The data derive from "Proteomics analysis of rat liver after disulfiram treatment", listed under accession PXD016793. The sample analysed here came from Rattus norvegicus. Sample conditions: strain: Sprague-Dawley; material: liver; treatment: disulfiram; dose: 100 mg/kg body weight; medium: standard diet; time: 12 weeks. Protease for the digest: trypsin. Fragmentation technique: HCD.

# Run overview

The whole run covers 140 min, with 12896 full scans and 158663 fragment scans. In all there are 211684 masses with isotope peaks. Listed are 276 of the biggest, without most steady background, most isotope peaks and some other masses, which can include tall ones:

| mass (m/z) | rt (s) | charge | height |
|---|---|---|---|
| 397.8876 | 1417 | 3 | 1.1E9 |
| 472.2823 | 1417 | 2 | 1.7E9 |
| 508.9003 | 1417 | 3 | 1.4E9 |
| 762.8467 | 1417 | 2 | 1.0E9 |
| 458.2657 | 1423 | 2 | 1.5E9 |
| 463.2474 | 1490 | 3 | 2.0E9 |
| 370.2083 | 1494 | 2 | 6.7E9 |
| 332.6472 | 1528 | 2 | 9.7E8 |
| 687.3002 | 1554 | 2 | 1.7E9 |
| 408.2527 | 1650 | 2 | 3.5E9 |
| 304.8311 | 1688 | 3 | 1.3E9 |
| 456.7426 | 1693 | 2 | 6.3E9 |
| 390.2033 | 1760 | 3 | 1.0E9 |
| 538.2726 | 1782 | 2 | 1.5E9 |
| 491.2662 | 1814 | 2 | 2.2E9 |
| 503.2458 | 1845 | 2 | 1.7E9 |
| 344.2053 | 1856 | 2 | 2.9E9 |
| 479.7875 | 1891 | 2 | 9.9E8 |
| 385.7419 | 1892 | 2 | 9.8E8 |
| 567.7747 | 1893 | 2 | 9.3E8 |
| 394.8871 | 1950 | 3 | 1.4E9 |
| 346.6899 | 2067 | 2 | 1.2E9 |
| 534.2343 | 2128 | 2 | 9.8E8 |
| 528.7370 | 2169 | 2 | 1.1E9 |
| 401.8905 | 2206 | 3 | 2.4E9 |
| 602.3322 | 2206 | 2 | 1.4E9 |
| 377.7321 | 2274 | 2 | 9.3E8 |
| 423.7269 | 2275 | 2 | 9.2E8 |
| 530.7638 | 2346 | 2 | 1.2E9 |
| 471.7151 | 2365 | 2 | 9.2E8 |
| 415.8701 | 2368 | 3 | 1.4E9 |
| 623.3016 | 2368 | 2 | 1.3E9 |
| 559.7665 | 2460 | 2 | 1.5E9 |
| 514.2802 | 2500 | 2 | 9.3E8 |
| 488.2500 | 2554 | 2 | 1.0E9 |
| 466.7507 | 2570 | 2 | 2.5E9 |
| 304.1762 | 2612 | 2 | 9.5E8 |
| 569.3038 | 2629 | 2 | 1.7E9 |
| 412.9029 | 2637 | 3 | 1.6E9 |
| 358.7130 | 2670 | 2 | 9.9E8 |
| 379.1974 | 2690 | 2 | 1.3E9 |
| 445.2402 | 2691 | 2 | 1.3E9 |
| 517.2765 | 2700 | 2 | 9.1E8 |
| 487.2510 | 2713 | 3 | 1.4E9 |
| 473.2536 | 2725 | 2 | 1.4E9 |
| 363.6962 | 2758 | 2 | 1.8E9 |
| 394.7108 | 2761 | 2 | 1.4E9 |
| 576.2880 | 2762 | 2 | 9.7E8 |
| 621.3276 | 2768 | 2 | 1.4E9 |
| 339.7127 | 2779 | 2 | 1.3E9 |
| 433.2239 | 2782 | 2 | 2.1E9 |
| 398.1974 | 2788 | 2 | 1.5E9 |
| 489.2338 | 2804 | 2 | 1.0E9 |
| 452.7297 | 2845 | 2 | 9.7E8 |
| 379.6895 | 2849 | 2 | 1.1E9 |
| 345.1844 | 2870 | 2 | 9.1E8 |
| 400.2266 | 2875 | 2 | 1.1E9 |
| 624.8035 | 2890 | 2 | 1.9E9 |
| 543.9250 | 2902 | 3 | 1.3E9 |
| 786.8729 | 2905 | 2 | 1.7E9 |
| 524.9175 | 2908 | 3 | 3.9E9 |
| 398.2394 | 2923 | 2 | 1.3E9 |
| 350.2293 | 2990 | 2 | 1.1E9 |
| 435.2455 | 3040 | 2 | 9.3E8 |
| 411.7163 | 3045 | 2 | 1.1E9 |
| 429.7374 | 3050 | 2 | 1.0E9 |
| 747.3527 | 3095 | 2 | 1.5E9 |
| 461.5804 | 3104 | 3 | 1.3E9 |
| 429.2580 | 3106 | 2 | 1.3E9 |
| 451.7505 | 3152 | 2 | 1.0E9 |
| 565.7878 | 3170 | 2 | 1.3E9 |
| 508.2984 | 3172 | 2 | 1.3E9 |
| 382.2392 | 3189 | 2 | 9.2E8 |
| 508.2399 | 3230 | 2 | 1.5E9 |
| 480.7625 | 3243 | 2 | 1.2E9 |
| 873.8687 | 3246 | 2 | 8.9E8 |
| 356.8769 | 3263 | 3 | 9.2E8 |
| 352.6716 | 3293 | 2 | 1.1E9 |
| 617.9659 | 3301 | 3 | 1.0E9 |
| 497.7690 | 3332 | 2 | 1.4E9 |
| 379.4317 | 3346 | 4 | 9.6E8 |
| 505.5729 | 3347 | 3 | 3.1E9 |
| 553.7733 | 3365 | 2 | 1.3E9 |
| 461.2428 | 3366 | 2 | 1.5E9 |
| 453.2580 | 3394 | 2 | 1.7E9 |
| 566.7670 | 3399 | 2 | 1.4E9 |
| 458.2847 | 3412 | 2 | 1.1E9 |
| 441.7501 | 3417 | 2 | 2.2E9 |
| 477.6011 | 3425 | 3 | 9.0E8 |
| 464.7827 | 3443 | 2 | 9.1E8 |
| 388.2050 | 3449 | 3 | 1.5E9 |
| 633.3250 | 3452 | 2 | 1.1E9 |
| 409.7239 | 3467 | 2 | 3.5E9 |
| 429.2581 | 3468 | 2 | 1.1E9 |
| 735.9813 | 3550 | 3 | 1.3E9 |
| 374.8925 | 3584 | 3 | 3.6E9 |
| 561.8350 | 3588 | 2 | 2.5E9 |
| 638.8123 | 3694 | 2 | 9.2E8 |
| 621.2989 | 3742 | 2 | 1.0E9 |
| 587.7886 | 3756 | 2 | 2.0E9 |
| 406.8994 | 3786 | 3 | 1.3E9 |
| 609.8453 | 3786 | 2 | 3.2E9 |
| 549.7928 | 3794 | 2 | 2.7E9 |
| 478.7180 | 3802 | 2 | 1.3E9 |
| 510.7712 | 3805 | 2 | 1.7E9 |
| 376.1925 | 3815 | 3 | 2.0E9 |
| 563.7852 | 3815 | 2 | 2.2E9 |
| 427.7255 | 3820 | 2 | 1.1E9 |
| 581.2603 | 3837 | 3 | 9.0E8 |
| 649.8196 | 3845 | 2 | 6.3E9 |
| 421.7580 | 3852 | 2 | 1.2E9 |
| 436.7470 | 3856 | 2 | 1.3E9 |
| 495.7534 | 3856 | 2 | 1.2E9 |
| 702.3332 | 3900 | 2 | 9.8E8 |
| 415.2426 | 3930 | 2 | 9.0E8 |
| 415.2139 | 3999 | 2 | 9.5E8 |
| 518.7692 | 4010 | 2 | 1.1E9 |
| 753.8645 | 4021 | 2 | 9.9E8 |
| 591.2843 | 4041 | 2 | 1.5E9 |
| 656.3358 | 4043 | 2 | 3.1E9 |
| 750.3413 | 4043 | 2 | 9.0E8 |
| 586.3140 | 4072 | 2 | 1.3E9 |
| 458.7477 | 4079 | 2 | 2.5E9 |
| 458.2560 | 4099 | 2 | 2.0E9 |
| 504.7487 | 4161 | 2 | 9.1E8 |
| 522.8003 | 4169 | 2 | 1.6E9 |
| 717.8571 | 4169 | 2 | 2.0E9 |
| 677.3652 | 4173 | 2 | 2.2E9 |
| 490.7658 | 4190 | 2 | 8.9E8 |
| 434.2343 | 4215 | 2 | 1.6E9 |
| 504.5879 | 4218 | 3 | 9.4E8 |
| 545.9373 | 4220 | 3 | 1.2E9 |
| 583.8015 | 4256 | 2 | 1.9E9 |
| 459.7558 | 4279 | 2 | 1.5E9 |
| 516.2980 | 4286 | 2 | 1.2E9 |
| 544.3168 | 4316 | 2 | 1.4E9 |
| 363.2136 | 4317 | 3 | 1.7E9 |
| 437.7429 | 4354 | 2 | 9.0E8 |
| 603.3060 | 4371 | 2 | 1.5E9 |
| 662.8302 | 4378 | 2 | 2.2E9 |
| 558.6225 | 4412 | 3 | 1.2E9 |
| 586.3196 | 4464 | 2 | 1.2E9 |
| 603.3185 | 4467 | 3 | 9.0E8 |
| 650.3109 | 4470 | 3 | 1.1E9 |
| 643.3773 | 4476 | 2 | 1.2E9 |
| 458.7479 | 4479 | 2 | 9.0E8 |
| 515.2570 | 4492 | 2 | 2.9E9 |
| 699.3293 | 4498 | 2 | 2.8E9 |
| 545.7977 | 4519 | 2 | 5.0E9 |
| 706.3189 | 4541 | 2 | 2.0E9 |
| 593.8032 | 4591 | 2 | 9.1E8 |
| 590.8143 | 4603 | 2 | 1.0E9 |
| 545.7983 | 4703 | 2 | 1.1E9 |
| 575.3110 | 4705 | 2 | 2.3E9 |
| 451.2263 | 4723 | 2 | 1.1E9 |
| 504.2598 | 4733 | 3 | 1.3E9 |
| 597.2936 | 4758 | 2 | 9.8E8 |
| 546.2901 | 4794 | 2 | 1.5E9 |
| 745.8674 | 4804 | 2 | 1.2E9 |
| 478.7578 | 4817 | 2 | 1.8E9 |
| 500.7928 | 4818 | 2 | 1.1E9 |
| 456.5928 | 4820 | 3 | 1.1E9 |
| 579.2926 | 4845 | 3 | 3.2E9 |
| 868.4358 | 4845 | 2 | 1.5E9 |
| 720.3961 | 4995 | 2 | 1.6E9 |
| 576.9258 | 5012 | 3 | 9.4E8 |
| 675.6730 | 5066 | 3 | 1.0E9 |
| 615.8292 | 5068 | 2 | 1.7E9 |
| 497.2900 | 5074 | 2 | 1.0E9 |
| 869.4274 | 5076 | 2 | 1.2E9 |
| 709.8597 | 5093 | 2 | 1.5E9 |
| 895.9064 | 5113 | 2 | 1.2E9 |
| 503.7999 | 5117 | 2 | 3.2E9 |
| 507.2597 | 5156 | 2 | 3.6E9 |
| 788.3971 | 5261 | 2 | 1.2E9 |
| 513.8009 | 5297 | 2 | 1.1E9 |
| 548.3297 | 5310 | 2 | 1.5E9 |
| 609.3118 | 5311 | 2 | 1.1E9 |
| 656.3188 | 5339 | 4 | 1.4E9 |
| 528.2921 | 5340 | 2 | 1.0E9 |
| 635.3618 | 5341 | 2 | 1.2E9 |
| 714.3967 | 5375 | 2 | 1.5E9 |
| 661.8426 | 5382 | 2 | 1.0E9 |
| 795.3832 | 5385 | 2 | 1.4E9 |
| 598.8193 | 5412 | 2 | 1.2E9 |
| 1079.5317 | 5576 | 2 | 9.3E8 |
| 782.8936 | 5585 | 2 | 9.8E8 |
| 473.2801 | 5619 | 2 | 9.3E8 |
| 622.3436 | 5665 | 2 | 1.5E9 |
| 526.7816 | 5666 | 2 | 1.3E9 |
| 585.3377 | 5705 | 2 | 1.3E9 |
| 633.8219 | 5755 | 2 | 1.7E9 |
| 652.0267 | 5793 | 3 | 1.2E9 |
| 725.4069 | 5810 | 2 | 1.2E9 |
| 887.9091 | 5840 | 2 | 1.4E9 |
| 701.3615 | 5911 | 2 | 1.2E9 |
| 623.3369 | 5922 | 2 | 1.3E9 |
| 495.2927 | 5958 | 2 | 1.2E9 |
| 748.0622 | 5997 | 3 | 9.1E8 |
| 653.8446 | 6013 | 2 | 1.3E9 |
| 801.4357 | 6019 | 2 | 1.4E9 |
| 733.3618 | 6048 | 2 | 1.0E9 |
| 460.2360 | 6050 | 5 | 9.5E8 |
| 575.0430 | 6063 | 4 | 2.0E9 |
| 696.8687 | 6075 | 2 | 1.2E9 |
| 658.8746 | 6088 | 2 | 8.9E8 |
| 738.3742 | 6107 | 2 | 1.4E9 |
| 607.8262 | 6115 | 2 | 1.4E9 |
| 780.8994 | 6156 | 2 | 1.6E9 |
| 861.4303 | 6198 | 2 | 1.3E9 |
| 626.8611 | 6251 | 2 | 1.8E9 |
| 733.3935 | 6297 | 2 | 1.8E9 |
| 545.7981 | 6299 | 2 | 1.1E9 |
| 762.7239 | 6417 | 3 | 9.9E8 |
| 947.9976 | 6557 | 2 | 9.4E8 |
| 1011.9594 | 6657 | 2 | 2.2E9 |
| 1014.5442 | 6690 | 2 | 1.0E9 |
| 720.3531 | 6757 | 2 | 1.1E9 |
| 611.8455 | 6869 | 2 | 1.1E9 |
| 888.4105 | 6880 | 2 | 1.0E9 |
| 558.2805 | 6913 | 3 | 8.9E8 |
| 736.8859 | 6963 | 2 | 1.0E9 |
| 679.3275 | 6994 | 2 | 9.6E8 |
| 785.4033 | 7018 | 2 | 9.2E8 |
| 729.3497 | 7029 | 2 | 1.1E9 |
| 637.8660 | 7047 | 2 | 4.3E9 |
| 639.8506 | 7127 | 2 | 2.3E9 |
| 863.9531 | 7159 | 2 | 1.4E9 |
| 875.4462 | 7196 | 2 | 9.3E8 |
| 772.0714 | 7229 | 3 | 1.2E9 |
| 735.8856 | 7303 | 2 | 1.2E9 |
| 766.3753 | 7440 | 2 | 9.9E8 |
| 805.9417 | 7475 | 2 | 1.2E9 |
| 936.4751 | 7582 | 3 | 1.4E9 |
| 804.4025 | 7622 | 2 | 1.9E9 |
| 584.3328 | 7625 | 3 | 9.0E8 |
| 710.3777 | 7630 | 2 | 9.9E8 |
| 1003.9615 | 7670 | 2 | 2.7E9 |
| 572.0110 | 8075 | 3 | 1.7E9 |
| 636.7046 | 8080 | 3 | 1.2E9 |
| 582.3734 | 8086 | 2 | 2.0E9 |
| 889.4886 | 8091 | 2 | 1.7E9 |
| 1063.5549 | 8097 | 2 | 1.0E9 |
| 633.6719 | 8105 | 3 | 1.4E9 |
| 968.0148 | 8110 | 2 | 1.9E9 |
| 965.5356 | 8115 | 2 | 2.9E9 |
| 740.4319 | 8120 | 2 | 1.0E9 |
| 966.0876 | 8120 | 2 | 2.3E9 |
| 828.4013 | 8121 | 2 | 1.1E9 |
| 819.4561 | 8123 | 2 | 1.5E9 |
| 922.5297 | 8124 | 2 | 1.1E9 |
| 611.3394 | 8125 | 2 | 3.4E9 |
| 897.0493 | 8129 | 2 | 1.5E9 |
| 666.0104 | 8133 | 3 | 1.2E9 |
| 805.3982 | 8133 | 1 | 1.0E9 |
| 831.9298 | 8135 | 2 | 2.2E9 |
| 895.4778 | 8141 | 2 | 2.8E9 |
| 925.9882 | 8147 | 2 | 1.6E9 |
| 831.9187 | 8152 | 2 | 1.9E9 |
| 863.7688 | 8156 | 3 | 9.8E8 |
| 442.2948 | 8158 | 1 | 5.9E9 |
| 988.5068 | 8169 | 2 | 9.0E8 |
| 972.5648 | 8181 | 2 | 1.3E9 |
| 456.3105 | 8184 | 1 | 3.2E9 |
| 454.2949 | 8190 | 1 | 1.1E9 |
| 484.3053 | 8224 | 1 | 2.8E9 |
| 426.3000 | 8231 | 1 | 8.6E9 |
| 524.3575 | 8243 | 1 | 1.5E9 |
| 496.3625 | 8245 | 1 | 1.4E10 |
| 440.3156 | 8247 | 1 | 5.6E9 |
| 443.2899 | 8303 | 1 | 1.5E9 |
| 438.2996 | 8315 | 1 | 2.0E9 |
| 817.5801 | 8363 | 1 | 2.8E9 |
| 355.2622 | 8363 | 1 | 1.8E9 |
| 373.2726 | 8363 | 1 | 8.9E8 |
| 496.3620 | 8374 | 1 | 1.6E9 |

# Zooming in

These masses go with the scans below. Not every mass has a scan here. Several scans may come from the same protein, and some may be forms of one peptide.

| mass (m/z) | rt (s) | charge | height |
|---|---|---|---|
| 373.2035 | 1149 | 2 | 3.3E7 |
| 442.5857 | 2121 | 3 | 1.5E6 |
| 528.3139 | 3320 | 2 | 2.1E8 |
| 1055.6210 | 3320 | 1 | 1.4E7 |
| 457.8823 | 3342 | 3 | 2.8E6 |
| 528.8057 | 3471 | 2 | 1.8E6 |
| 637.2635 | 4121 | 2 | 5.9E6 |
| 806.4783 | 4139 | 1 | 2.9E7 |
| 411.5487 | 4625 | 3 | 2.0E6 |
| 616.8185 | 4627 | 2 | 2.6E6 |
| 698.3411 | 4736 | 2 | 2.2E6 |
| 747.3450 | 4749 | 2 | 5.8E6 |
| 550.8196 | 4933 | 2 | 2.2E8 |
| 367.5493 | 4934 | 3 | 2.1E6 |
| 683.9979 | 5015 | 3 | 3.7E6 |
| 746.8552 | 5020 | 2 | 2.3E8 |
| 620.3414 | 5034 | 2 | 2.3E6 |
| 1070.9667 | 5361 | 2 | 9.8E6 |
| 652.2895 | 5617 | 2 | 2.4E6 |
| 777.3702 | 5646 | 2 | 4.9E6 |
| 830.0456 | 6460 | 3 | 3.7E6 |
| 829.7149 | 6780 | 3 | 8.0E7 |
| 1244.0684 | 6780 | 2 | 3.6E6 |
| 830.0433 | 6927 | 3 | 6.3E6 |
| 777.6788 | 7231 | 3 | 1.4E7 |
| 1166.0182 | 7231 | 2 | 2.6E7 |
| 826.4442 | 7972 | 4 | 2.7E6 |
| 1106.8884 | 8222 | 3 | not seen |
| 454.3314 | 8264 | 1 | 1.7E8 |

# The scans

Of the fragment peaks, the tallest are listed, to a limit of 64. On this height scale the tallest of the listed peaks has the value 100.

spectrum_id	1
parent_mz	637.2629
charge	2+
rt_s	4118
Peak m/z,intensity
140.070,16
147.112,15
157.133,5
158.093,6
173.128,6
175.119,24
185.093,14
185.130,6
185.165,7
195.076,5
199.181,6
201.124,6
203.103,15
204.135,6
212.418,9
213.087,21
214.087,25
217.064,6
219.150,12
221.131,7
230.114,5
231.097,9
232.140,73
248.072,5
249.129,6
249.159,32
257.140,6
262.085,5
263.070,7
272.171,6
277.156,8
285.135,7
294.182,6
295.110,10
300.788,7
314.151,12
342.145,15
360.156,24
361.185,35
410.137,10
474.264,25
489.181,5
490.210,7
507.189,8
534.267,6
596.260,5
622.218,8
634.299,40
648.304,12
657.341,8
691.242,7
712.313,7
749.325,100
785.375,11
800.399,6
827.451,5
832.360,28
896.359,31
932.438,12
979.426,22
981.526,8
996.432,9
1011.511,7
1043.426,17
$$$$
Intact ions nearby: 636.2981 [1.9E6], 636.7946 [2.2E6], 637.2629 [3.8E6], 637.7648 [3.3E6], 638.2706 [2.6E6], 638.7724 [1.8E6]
Interpreted peaks: 158.093 [y1-17], 175.119 [y1], 203.103 [a2], 213.087 [b2-18], 231.097 [b2], 232.140 [y2], 263.070 [int. M[Oxidation]D], 295.110 [int. FM[Oxidation]], 360.156 [b3-18], 361.185 [y3], 410.137 [int. FM[Oxidation]D], 474.264 [y4], 507.189 [b4-18], 622.218 [b5-18], 634.299 [y5], 749.325 [y6], 832.360 [y7-64], 896.359 [y7], 979.426 [y8-64], 1043.426 [y8]
Sequence: ETFM[Oxidation]DC[Carbamidomethyl]LEGR
Est. probability: 99%
Protein: Prothrombin (F2, P18292)

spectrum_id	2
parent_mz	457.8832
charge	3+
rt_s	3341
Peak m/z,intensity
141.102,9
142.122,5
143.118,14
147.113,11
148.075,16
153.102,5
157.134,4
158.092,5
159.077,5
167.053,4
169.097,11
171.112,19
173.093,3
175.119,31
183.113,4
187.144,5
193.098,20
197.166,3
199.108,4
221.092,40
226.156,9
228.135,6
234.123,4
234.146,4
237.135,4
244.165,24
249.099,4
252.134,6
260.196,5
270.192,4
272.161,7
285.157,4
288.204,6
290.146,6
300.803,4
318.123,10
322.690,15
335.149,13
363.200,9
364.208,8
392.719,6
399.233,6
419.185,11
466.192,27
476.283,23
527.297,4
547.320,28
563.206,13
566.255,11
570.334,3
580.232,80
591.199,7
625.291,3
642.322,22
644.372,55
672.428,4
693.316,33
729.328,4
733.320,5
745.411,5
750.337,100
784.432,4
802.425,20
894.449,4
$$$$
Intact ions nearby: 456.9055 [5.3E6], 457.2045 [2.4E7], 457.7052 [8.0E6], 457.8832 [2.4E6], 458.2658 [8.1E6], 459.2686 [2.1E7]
Interpreted peaks: 158.092 [y1-17], 175.119 [y1], 270.192 [b2], 290.146 [y2], 399.233 [b3], 419.185 [y3], 527.297 [b4], 566.255 [y4], 625.291 [b5-17], 642.322 [b5], 729.328 [y5]
Sequence: RIEQDYFEDR via the M+1 peak
Est. probability: 90%
Protein: Metaxin-2 (Mtx2, F7FAZ7)

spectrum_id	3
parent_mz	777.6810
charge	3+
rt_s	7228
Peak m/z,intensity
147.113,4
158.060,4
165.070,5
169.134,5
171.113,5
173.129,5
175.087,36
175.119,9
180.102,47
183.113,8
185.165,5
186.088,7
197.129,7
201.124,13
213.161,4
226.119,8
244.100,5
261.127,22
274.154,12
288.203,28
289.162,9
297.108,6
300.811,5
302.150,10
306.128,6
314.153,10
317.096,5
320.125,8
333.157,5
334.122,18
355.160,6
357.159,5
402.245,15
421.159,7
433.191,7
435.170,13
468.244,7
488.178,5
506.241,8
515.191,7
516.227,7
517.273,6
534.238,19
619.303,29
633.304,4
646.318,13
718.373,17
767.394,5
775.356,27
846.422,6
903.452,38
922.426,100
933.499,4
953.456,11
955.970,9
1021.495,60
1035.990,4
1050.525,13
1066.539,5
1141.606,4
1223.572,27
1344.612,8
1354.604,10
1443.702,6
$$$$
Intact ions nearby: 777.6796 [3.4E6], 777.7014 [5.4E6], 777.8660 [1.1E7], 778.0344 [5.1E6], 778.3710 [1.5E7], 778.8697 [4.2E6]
Interpreted peaks: 175.119 [y1], 288.203 [y2], 320.125 [b3], 488.178 [b5-17], 619.303 [y5], 633.304 [y11^2+], 718.373 [y6], 846.422 [y7], 903.452 [y8], 1050.525 [y9]
Sequence: GDFANANNFDNTFGQVSEDLR
Est. probability: 90%
Protein: Fibrinogen alpha chain (Fga, P06399)
Probable second peptide in the scan: VTM[Oxidation]WVFEEDIGGR (2+), giving 201.124 [b2], 289.162 [y3], 402.245 [y4], 517.273 [y5], 534.238 [b4], 646.318 [y6], 775.356 [y7], 922.426 [y8], 1021.495 [y9], 1354.604 [y11]

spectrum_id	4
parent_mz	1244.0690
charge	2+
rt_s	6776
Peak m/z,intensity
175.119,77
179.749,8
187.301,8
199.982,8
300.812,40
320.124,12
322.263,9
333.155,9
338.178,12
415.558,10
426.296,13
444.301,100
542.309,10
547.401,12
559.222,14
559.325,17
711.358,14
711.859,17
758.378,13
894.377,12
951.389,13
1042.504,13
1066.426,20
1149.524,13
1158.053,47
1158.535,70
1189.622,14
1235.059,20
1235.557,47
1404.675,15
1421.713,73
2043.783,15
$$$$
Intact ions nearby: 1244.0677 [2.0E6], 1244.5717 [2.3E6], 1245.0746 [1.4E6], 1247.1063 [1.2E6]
Relative to scan 3, this peptide measures about 156.10 Da heavier. Shared peaks include that scan's b3 and y1. Moved by the same mass, divided by the ion's charge: that scan's y2 to 444.301 (y3 here), y11^2+ to 711.358 (y12^2+ here).
Interpreted peaks: 175.119 [y1], 320.124 [b3], 333.155 [int. FAN], 426.296 [y3-18], 444.301 [y3], 542.309 [y4-17], 559.222 [b6-17], 559.325 [y4], 711.358 [y12^2+], 711.859 [y12^2+ isotope], 758.378 [y6-17], 951.389 [b9], 1066.426 [b10], 1149.524 [y20-17^2+], 1158.053 [y20^2+], 1235.059 [precursor-18^2+], 1235.557 [precursor-17^2+], 1404.675 [y12-17], 1421.713 [y12]
Sequence: GDFANANNFDNTFGQVSEDLRR
Est. probability: 90%
Protein: Fibrinogen alpha chain (Fga, P06399)

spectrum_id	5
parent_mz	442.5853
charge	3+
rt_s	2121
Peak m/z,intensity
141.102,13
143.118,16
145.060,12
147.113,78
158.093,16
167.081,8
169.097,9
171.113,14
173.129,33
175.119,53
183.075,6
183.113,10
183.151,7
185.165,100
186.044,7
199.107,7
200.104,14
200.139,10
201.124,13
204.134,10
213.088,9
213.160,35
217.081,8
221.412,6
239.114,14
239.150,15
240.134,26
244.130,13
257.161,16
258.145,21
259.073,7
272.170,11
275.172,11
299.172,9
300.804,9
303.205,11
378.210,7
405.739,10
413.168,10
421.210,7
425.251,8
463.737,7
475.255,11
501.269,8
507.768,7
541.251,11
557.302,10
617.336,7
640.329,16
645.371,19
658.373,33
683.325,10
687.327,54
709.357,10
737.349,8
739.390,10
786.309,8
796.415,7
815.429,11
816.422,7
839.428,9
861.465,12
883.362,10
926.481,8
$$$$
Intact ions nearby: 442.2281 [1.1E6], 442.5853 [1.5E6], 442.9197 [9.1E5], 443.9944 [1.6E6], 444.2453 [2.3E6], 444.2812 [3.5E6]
Interpreted peaks: 147.113 [y1], 185.165 [a2], 213.160 [b2], 257.161 [y2-18], 258.145 [y2-17], 275.172 [y2], 299.172 [int. VAQ], 413.168 [int. PDAE], 425.251 [int. AQKP], 463.737 [y8-17^2+], 475.255 [y4], 507.768 [y9^2+], 557.302 [y10^2+], 687.327 [y6], 815.429 [y7]
Sequence: VIVAQKPDAEQK
Est. probability: 99%
Protein: Pre-mRNA-splicing factor CWC22 homolog (Cwc22, A6HMK0)

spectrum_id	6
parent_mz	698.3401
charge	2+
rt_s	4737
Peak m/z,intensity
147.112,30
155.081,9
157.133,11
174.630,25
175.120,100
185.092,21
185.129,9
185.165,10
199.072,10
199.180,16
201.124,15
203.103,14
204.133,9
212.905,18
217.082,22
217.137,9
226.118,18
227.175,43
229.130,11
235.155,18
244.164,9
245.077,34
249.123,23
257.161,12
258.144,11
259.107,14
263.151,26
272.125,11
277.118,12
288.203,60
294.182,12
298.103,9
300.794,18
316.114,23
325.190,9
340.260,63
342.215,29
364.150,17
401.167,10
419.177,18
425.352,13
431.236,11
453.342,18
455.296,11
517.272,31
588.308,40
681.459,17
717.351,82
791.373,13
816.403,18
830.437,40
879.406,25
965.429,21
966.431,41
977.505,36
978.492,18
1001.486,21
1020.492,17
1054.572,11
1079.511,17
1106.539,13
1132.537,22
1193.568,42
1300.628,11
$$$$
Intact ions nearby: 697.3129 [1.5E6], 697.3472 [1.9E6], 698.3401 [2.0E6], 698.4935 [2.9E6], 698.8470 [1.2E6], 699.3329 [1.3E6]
Interpreted peaks: 175.120 [y1], 185.092 [b2-18], 203.103 [b2], 272.125 [b3-18], 288.203 [y2], 364.150 [int. SEF], 401.167 [b4-18], 419.177 [b4], 517.272 [y5], 588.308 [y6], 717.351 [y7], 830.437 [y8], 879.406 [b8], 977.505 [y9], 1106.539 [y10], 1193.568 [y11]
Sequence: TTSEFIEAGGDIR
Est. probability: 99%
Protein: Fibrinogen alpha chain (Fga, P06399)

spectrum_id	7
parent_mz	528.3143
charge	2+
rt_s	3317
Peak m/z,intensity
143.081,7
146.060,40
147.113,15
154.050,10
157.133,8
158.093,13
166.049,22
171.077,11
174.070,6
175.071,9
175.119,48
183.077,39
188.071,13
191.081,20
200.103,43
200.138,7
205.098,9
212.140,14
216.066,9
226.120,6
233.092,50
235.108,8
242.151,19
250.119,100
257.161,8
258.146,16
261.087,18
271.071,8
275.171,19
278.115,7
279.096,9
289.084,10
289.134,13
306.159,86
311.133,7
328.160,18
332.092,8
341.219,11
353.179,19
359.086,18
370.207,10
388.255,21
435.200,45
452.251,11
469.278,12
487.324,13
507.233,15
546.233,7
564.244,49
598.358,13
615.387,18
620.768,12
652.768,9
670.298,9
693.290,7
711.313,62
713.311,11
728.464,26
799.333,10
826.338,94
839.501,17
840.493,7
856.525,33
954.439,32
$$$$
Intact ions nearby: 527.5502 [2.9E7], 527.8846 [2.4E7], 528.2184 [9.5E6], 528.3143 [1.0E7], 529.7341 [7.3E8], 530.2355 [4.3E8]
Interpreted peaks: 147.113 [y1], 183.077 [b2-17], 200.103 [b2], 257.161 [y2-18], 258.146 [y2-17], 275.171 [y2], 311.133 [b3-17], 328.160 [b3], 341.219 [int. IQV], 370.207 [int. QQI], 388.255 [y3], 469.278 [int. QIQV], 487.324 [y4], 598.358 [y5-17], 615.387 [y5], 728.464 [y6], 839.501 [y7-17], 856.525 [y7]
Sequence: AQQIQVLQK
Est. probability: 99%
Protein: Fibrinogen alpha chain (Fga, P06399)

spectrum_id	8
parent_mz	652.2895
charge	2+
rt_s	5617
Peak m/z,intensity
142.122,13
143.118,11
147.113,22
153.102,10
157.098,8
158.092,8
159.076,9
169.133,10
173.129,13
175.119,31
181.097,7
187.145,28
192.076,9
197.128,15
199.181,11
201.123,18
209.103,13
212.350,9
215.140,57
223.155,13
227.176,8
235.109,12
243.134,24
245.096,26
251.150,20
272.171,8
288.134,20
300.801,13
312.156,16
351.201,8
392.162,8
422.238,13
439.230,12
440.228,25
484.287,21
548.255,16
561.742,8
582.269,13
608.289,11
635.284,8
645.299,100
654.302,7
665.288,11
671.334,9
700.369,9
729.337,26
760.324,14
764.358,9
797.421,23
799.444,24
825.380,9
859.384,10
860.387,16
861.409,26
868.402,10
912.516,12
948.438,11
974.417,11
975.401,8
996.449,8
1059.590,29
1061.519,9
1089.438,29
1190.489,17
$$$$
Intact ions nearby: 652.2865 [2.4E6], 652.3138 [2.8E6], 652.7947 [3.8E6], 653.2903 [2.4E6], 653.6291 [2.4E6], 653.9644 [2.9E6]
Interpreted peaks: 147.113 [y1], 187.145 [a2], 197.128 [b2-18], 215.140 [b2], 312.156 [b3-18], 351.201 [y3], 422.238 [y4], 582.269 [y5], 729.337 [y6], 860.387 [y7], 974.417 [y8], 1089.438 [y9], 1190.489 [y10]
Sequence: ITDNMFC[Carbamidomethyl]AGFK
Est. probability: 90%
Protein: Prothrombin (F2, P18292)
Probable second peptide in the scan: PM[Oxidation]FIVNTNVPR (2+), giving 175.119 [y1], 245.096 [b2], 272.171 [y2], 392.162 [b3], 700.369 [y6], 799.444 [y7], 1059.590 [y9]

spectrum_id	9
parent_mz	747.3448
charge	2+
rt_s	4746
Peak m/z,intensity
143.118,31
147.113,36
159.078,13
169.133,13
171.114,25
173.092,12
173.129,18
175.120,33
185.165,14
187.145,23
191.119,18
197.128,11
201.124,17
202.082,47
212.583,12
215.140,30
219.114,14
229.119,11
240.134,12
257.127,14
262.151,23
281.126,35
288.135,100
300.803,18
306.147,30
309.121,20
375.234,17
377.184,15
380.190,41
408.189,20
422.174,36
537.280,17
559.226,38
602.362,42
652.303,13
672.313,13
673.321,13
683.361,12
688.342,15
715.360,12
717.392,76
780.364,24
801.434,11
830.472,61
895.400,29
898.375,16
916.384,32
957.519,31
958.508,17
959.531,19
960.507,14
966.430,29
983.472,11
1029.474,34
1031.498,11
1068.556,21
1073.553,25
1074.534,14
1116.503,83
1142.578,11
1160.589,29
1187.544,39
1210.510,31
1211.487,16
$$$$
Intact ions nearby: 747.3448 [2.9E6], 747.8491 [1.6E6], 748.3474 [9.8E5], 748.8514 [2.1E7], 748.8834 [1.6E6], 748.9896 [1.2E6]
Interpreted peaks: 143.118 [a2], 171.114 [b2], 175.120 [y1], 537.280 [y4], 652.303 [y5], 780.364 [y6], 895.400 [y7], 966.430 [y8], 1187.544 [b11-18], 1210.510 [y10]
Sequence: GLIDEAN[Deamidated]QDFTNR
Est. probability: 98%
Protein: Fibrinogen alpha chain (Fga, P06399)

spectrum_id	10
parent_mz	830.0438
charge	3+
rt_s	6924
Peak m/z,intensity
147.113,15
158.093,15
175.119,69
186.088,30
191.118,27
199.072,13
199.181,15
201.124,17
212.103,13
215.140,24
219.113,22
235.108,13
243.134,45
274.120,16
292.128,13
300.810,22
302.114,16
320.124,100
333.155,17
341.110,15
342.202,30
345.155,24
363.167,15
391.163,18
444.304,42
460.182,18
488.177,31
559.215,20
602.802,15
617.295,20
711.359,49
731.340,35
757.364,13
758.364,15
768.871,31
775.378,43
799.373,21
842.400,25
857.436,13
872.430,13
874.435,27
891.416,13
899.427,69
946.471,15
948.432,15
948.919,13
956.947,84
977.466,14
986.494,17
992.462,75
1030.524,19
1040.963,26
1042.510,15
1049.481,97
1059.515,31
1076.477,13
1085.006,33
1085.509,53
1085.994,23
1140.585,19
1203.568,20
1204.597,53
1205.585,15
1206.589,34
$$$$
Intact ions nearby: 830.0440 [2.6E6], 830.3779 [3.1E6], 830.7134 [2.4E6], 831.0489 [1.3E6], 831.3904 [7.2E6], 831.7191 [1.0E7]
Relative to scan 4, the neutral mass is about 0.99 Da heavier. Recurring here: scan 4's b3, y1, y3 and y12^2+.
Interpreted peaks: 158.093 [y1-17], 175.119 [y1], 186.088 [int. AN], 191.118 [int. FA-28], 219.113 [int. FA], 292.128 [a3], 302.114 [b3-18], 320.124 [b3], 333.155 [int. FAN], 363.167 [a4], 391.163 [b4], 444.304 [y3], 488.177 [b5-17], 559.215 [b6-17], 711.359 [y12^2+], 768.871 [y13^2+], 842.400 [y14^2+], 899.427 [y15^2+], 948.432 [y16-17^2+], 956.947 [y16^2+], 992.462 [y17^2+], 1040.963 [y18-17^2+], 1049.481 [y18^2+], 1076.477 [y19-17^2+], 1085.006 [y19^2+], 1085.509 [y19^2+ isotope]
Sequence: GDFANAN[Deamidated]NFDNTFGQVSEDLRR
Est. probability: 85%
Runners-up: something else - 15%
Protein: Fibrinogen alpha chain (Fga, P06399)

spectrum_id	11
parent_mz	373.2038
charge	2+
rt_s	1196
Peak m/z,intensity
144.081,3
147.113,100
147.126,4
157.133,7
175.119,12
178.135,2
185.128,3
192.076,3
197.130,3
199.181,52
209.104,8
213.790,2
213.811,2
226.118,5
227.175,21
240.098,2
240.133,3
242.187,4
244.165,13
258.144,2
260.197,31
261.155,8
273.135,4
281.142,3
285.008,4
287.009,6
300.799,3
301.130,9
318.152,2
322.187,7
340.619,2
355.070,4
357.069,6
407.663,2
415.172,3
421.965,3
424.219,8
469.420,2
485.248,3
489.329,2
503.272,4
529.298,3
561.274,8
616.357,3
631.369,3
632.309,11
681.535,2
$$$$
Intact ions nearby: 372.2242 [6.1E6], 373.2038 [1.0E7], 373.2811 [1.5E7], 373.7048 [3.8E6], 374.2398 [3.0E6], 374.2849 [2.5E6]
Interpreted peaks: nothing assigned
Sequence: unassigned

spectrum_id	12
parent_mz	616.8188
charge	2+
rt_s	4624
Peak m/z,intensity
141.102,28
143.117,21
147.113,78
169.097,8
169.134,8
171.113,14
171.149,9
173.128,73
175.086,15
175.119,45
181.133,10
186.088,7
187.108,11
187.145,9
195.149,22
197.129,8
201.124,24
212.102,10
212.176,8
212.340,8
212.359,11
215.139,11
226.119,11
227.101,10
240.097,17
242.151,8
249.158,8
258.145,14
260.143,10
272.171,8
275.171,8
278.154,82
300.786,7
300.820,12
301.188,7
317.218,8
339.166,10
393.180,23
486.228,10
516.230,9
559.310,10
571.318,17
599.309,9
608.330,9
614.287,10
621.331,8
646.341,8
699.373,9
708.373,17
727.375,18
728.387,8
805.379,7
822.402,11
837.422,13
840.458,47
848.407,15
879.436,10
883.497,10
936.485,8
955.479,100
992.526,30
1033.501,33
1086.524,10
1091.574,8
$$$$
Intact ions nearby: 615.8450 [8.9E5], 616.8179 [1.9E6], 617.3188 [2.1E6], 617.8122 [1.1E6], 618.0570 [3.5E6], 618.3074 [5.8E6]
Interpreted peaks: 147.113 [y1], 187.108 [a2], 260.143 [y2-18], 278.154 [y2], 393.180 [y3], 486.228 [b4], 559.310 [y9^2+], 614.287 [b5], 727.375 [b6], 840.458 [b7], 955.479 [b8], 1086.524 [b9]
Sequence: DVRDQLIDMK
Est. probability: 99%
Protein: Fibrinogen alpha chain (Fga, P06399)

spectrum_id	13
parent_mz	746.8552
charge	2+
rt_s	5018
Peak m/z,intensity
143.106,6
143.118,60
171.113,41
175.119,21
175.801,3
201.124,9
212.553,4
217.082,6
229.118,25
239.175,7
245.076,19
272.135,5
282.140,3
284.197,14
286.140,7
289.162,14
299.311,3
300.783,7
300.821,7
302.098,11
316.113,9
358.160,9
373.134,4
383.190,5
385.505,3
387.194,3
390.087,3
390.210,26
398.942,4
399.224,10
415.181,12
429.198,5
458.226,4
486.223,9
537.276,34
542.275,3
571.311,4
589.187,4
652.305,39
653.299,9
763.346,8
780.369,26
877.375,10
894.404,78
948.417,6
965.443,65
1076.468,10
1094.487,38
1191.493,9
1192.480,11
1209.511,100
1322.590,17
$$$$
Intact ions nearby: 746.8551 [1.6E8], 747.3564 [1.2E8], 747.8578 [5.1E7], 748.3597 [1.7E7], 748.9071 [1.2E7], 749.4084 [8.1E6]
Compared with scan 9, the neutral mass is about 0.98 Da lighter. Recurring here: scan 9's b2, y1, y4, y5 and y6. Shifted by that mass: that scan's y7 to 894.404, y8 to 965.443, y10 to 1209.511.
Interpreted peaks: 143.118 [a2], 171.113 [b2], 175.119 [y1], 201.124 [int. ID-28], 217.082 [int. DE-28], 229.118 [int. ID], 245.076 [int. DE], 272.135 [y2-17], 284.197 [b3], 289.162 [y2], 316.113 [int. DEA], 358.160 [int. IDE], 390.210 [y3], 399.224 [b4], 429.198 [int. IDEA], 537.276 [y4], 652.305 [y5], 780.369 [y6], 877.375 [y7-17], 894.404 [y7], 948.417 [y8-17], 965.443 [y8], 1076.468 [y9-18], 1094.487 [y9], 1191.493 [y10-18], 1192.480 [y10-17], 1209.511 [y10], 1322.590 [y11]
Sequence: GLIDEANQDFTNR
Est. probability: 99%
Protein: Fibrinogen alpha chain (Fga, P06399)

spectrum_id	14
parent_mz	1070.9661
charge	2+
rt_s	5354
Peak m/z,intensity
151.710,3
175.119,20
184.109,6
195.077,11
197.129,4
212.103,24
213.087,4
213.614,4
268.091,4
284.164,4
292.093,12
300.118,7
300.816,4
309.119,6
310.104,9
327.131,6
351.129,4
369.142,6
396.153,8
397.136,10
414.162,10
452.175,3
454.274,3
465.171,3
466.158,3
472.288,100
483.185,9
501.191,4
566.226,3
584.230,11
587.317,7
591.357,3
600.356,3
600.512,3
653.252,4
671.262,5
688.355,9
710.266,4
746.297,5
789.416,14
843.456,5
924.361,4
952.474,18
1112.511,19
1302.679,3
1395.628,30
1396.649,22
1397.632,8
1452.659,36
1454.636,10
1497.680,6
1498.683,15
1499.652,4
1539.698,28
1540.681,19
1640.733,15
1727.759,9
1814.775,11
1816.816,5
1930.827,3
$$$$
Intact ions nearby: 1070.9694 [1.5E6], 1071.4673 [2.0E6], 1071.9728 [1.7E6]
Interpreted peaks: 175.119 [y1], 184.109 [a2], 195.077 [b2-17], 212.103 [b2], 213.087 [int. PD], 300.118 [int. PDS], 309.119 [b3-18], 310.104 [b3-17], 327.131 [b3], 396.153 [b4-18], 397.136 [b4-17], 414.162 [b4], 454.274 [y4-18], 472.288 [y4], 483.185 [b5-18], 501.191 [b5], 584.230 [b6-18], 587.317 [y5], 671.262 [b7-18], 688.355 [y6], 746.297 [b8], 789.416 [y7], 952.474 [y8], 1112.511 [y9], 1395.628 [y11], 1452.659 [y12], 1539.698 [y13], 1640.733 [y14], 1727.759 [y15], 1814.775 [y16]
Sequence: NPDSSTSGPWC[Carbamidomethyl]YTTDPTVR
Est. probability: 99%
Protein: Prothrombin (F2, P18292)

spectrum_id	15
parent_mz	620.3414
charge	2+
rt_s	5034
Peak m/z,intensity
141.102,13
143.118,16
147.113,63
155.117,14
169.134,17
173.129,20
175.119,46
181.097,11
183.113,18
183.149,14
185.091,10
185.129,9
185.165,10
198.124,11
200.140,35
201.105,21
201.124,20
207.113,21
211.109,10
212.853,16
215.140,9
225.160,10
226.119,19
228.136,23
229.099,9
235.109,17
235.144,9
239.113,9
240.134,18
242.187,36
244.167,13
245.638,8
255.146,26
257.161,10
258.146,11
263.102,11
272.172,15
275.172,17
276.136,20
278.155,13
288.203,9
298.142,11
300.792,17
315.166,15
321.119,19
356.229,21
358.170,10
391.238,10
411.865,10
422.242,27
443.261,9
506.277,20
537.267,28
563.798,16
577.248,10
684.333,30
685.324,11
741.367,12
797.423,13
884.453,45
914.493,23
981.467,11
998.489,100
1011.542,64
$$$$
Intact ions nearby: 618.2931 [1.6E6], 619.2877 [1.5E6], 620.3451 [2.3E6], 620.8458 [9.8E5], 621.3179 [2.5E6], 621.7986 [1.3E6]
Interpreted peaks: 147.113 [y1], 225.160 [b2-17], 242.187 [b2], 257.161 [y2-18], 258.146 [y2-17], 275.172 [y2], 315.166 [int. NSL], 356.229 [b3], 422.242 [y3], 443.261 [b4], 537.267 [y4], 563.798 [y9^2+], 684.333 [y5], 797.423 [y6], 884.453 [y7], 981.467 [y8-17], 998.489 [y8]
Sequence: LKNSLFDFQK
Est. probability: 99%
Protein: Fibrinogen alpha chain (Fga, P06399)

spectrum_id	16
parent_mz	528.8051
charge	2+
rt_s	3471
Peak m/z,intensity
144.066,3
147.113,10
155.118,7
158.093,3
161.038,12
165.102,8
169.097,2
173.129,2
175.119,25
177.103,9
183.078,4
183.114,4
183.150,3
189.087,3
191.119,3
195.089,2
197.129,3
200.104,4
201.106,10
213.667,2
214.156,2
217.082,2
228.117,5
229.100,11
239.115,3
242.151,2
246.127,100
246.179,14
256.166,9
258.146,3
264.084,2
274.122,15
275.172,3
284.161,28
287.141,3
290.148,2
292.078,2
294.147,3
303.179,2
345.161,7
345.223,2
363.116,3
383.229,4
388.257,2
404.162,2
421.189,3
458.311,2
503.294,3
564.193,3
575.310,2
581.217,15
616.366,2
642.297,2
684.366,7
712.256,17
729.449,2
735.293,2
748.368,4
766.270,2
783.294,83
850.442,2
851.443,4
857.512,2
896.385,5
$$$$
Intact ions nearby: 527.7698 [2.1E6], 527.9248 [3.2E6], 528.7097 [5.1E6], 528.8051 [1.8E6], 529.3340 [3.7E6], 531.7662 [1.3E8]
Against scan 7, this peptide measures about 0.98 Da heavier. Recurring here: that scan's b2, y1, y2 and y3. Shifted by that mass: that scan's y5 to 616.366, y6 to 729.449, y7 to 857.512.
Interpreted peaks: 147.113 [y1], 183.078 [b2-17], 200.104 [b2], 258.146 [y2-17], 275.172 [y2], 388.257 [y3], 616.366 [y5], 729.449 [y6], 857.512 [y7]
Sequence: AQQIQ[Deamidated]VLQK
Est. probability: 75%
Runners-up: something else - 25%
Protein: Fibrinogen alpha chain (Fga, P06399), if the peptide is right

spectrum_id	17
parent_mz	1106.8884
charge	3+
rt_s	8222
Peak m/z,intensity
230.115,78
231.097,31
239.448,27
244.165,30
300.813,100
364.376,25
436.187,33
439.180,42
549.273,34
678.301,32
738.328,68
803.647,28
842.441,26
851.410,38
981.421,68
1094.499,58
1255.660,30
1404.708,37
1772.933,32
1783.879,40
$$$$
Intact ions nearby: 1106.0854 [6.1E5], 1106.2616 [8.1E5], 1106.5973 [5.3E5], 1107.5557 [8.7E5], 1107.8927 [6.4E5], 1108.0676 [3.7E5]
Interpreted peaks: 230.115 [int. TQ], 231.097 [int. TE], 436.187 [y3], 439.180 [b4], 549.273 [y4], 678.301 [y5], 738.328 [b7], 851.410 [b8], 981.421 [y8], 1094.499 [y9], 1404.708 [b13]
Sequence: [Gln->pyro-Glu]-QPTELDALVFGHLYTILTTQLTSDELC[Carbamidomethyl]EK
Est. probability: 90%
Protein: Metaxin-2 (Mtx2, F7FAZ7)

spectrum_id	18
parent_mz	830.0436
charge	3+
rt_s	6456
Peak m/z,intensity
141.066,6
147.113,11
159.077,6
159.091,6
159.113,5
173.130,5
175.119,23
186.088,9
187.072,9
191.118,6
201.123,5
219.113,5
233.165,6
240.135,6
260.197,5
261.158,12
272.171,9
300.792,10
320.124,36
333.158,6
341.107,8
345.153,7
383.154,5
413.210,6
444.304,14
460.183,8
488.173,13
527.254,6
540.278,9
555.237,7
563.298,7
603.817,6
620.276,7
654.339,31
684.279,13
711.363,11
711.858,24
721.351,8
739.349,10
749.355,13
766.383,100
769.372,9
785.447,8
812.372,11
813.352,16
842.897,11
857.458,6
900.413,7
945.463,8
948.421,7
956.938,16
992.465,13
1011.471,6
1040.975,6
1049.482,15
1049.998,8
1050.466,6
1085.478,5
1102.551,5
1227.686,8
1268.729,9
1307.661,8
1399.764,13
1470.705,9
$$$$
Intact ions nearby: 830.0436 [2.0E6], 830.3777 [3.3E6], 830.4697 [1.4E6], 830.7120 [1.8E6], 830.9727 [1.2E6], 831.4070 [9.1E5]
Same precursor as scan 10, but 8 min earlier. A modification may sit on another residue here, which would move the fragments between the two sites. The peaks in common include that scan's b3, y1, y3, y16^2+, y17^2+ and y18^2+.
Interpreted peaks: 175.119 [y1], 320.124 [b3], 333.158 [int. FAN], 444.304 [y3], 488.173 [b5-17], 603.817 [y10^2+], 654.339 [y11^2+], 711.858 [y12^2+], 769.372 [y13^2+], 842.897 [y14^2+], 857.458 [y7-17], 948.421 [y16-17^2+], 956.938 [y16^2+], 992.465 [y17^2+], 1040.975 [y18-17^2+], 1049.482 [y18^2+], 1307.661 [y11]
Sequence: GDFANANNFDN[Deamidated]TFGQVSEDLRR
Est. probability: 98%
Protein: Fibrinogen alpha chain (Fga, P06399)

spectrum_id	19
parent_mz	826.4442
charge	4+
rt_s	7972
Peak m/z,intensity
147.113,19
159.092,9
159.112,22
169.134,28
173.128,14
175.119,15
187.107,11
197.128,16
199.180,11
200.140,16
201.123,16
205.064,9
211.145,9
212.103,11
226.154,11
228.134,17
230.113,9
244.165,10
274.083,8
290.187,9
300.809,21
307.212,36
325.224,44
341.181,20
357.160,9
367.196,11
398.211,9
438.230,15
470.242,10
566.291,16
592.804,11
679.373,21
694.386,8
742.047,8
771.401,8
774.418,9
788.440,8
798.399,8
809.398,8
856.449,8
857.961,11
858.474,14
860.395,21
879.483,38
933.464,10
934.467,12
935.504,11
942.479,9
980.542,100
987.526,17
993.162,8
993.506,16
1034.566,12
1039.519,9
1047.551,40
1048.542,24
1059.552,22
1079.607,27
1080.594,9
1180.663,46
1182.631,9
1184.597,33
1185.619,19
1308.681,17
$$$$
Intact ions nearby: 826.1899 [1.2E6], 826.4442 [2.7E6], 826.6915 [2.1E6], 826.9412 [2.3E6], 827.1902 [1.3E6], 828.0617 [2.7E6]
Interpreted peaks: 147.113 [y1], 169.134 [int. PV-28], 173.128 [int. TV-28], 197.128 [int. PV], 201.123 [int. TV], 211.145 [int. LP], 212.103 [int. QT-18], 226.154 [b2], 230.113 [int. QT], 307.212 [b3-18], 325.224 [b3], 341.181 [int. PDK], 357.160 [int. PVC[Carbamidomethyl]], 367.196 [y3], 438.230 [y4], 470.242 [int. PVC[Carbamidomethyl]L], 566.291 [y5], 592.804 [b10^2+], 679.373 [y6], 771.401 [b7], 879.483 [y8], 933.464 [b16^2+], 934.467 [b8], 980.542 [y9], 993.162 [y26^3+], 1047.551 [b9], 1059.552 [y19^2+], 1079.607 [y10], 1180.663 [y11], 1184.597 [b10]
Sequence: KPVPFSDYIHPVC[Carbamidomethyl]LPDKQTVTSLLQAGYK via the M+1 peak
Est. probability: 90%
Protein: Prothrombin (F2, P18292)

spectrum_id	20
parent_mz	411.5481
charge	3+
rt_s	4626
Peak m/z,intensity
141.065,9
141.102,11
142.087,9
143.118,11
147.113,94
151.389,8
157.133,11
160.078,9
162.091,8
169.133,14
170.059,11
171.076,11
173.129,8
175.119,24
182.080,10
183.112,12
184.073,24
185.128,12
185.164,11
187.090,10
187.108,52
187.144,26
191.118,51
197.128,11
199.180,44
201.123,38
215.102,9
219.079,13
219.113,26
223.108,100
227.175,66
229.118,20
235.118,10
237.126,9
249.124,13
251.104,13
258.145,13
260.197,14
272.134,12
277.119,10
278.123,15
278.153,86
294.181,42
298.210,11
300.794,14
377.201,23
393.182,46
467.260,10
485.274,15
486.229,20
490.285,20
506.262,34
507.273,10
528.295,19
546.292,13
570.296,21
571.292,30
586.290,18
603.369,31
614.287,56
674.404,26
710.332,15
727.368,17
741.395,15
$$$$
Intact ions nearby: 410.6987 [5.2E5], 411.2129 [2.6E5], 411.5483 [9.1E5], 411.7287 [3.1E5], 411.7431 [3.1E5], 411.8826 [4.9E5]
The same neutral mass as scan 12, at another charge and at about the same time. Recurring here: that scan's b4, b5, b6, y1, y2 and y3.
Interpreted peaks: 147.113 [y1], 187.108 [a2], 215.102 [b2], 278.153 [y2], 393.182 [y3], 486.229 [b4], 506.262 [y4], 586.290 [a5], 614.287 [b5], 727.368 [b6]
Sequence: DVRDQLIDMK
Est. probability: 99%
Protein: Fibrinogen alpha chain (Fga, P06399)

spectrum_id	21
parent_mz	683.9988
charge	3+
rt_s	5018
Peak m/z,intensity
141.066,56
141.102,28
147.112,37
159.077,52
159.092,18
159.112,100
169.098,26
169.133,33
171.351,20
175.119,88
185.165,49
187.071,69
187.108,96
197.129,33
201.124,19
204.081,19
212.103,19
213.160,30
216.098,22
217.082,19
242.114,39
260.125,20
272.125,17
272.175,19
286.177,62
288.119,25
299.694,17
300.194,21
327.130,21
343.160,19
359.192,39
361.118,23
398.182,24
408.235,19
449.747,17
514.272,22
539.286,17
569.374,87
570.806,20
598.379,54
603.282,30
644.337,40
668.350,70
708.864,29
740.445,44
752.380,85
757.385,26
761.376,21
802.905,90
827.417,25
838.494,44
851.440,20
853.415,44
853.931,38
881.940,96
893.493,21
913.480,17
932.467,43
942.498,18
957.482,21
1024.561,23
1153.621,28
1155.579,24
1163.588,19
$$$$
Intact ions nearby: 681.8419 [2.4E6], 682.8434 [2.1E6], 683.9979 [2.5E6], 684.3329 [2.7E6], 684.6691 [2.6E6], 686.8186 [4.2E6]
Interpreted peaks: 159.077 [a2], 175.119 [y1], 187.071 [b2], 260.125 [a3], 272.175 [y2], 288.119 [b3], 299.694 [y5^2+], 327.130 [b4-18], 343.160 [int. GGDI], 449.747 [y9^2+], 514.272 [y10^2+], 570.806 [y11^2+], 598.379 [y5], 644.337 [y12^2+], 708.864 [y13^2+], 752.380 [y14^2+], 802.905 [y15^2+], 853.415 [y16^2+], 881.940 [y17^2+], 932.467 [y18^2+]
Sequence: ADTGTTSEFIEAGGDIRGPR
Est. probability: 99%
Protein: Fibrinogen alpha chain (Fga, P06399)

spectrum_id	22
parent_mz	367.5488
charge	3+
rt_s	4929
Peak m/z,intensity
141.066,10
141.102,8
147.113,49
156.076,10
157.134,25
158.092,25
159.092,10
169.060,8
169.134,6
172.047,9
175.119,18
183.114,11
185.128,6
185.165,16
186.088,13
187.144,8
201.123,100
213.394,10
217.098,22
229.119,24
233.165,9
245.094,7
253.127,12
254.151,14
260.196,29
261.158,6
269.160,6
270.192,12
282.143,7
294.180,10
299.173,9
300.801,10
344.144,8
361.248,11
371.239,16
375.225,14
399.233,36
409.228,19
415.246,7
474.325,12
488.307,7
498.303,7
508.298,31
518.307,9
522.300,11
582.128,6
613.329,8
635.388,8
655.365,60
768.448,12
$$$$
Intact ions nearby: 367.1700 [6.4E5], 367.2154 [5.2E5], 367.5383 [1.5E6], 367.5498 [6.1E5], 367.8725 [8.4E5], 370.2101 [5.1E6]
Interpreted peaks: 147.113 [y1], 260.196 [y2], 270.192 [b2], 344.144 [int. EVD], 371.239 [a3], 375.225 [y3], 399.233 [b3], 488.307 [y4], 498.303 [b4], 613.329 [b5]
Sequence: RLEVDIDIK
Est. probability: 99%
Protein: Fibrinogen alpha chain (Fga, P06399)

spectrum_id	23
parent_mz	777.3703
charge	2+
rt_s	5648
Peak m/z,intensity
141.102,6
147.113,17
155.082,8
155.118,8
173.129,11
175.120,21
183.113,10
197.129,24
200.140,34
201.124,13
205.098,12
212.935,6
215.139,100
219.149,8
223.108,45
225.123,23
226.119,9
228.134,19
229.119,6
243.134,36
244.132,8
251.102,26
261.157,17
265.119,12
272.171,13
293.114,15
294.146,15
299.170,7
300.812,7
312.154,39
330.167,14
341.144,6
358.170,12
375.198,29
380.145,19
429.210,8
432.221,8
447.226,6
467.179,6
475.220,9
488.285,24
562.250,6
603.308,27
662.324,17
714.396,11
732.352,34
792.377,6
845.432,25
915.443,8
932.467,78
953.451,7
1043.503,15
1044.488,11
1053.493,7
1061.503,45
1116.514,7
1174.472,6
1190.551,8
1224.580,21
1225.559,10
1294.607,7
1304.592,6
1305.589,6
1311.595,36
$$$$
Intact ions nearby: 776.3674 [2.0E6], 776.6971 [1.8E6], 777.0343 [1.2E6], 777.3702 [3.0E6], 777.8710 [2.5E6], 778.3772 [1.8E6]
Interpreted peaks: 147.113 [y1], 173.129 [int. LS-28], 183.113 [int. LS-18], 200.140 [int. LN-28], 201.124 [int. LS], 215.139 [a2], 223.108 [int. SY-28], 225.123 [b2-18], 228.134 [int. LN], 229.119 [int. DL], 243.134 [b2], 244.132 [y2-17], 251.102 [int. SY], 261.157 [y2], 265.119 [int. YE-28], 293.114 [int. YE], 312.154 [b3-18], 330.167 [b3], 358.170 [y3-17], 375.198 [y3], 380.145 [int. SYE], 467.179 [int. SYES], 475.220 [b4-18], 488.285 [y4], 603.308 [y5], 732.352 [y6], 845.432 [y7], 915.443 [y8-17], 932.467 [y8], 1043.503 [y9-18], 1044.488 [y9-17], 1061.503 [y9], 1224.580 [y10], 1311.595 [y11]
Sequence: ELSYESLEDLNNK
Est. probability: 99%
Protein: Complement C5 (rCG_45574, A6JUE2)

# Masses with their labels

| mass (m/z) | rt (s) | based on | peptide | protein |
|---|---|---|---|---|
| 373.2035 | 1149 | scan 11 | unknown | - |
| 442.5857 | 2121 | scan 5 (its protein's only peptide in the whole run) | VIVAQKPDAEQK | Cwc22 (rests on one peptide) |
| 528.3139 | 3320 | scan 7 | AQQIQVLQK | Fga |
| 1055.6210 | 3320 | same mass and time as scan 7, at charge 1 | AQQIQVLQK | Fga |
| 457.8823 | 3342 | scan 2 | RIEQDYFEDR via the M+1 peak | Mtx2 |
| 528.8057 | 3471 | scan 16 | AQQIQ[Deamidated]VLQK (uncertain) | Fga, if the peptide is right |
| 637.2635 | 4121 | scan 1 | ETFM[Oxidation]DC[Carbamidomethyl]LEGR | F2 |
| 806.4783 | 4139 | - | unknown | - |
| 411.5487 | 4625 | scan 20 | DVRDQLIDMK | Fga |
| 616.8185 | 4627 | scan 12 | DVRDQLIDMK | Fga |
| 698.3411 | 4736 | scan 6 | TTSEFIEAGGDIR | Fga |
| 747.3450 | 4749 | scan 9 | GLIDEAN[Deamidated]QDFTNR | Fga |
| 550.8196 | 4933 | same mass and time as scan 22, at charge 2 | RLEVDIDIK | Fga |
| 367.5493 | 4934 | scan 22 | RLEVDIDIK | Fga |
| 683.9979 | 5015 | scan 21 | ADTGTTSEFIEAGGDIRGPR | Fga |
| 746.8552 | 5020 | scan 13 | GLIDEANQDFTNR | Fga |
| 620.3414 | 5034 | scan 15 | LKNSLFDFQK | Fga |
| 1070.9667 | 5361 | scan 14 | NPDSSTSGPWC[Carbamidomethyl]YTTDPTVR | F2 |
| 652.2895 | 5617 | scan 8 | ITDNMFC[Carbamidomethyl]AGFK | F2 |
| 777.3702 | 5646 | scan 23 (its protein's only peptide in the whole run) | ELSYESLEDLNNK | Complement C5 (A6JUE2) (rests on one peptide) |
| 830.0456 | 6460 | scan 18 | GDFANANNFDN[Deamidated]TFGQVSEDLRR | Fga |
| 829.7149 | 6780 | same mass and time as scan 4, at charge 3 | GDFANANNFDNTFGQVSEDLRR | Fga |
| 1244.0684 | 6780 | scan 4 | GDFANANNFDNTFGQVSEDLRR | Fga |
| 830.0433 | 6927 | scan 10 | GDFANAN[Deamidated]NFDNTFGQVSEDLRR | Fga |
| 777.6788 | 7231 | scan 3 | GDFANANNFDNTFGQVSEDLR | Fga |
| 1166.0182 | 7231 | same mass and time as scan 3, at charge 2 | GDFANANNFDNTFGQVSEDLR | Fga |
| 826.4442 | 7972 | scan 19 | KPVPFSDYIHPVC[Carbamidomethyl]LPDKQTVTSLLQAGYK via the M+1 peak | F2 |
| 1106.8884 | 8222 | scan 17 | [Gln->pyro-Glu]-QPTELDALVFGHLYTILTTQLTSDELC[Carbamidomethyl]EK | Mtx2 |
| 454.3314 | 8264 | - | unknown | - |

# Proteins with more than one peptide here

- Scans 1, 8, 14 and 19: 4 peptides of Prothrombin (F2, P18292). These scans cover residues 99-108, 160-178, 466-494 and 540-550 of its 617 residues.
- Scans 2 and 17: 2 peptides of Metaxin-2 (Mtx2, F7FAZ7). These scans cover residues 207-235 and 248-257 of its 263 residues.
- Scans 3, 4, 6, 7, 9, 10, 12, 13, 15, 18, 20, 21 and 22: 9 peptides of Fibrinogen alpha chain (Fga, P06399). These scans cover residues 20-39, 73-85, 89-98, 116-137 and 150-177 of its 782 residues. Scan 16 may belong here too.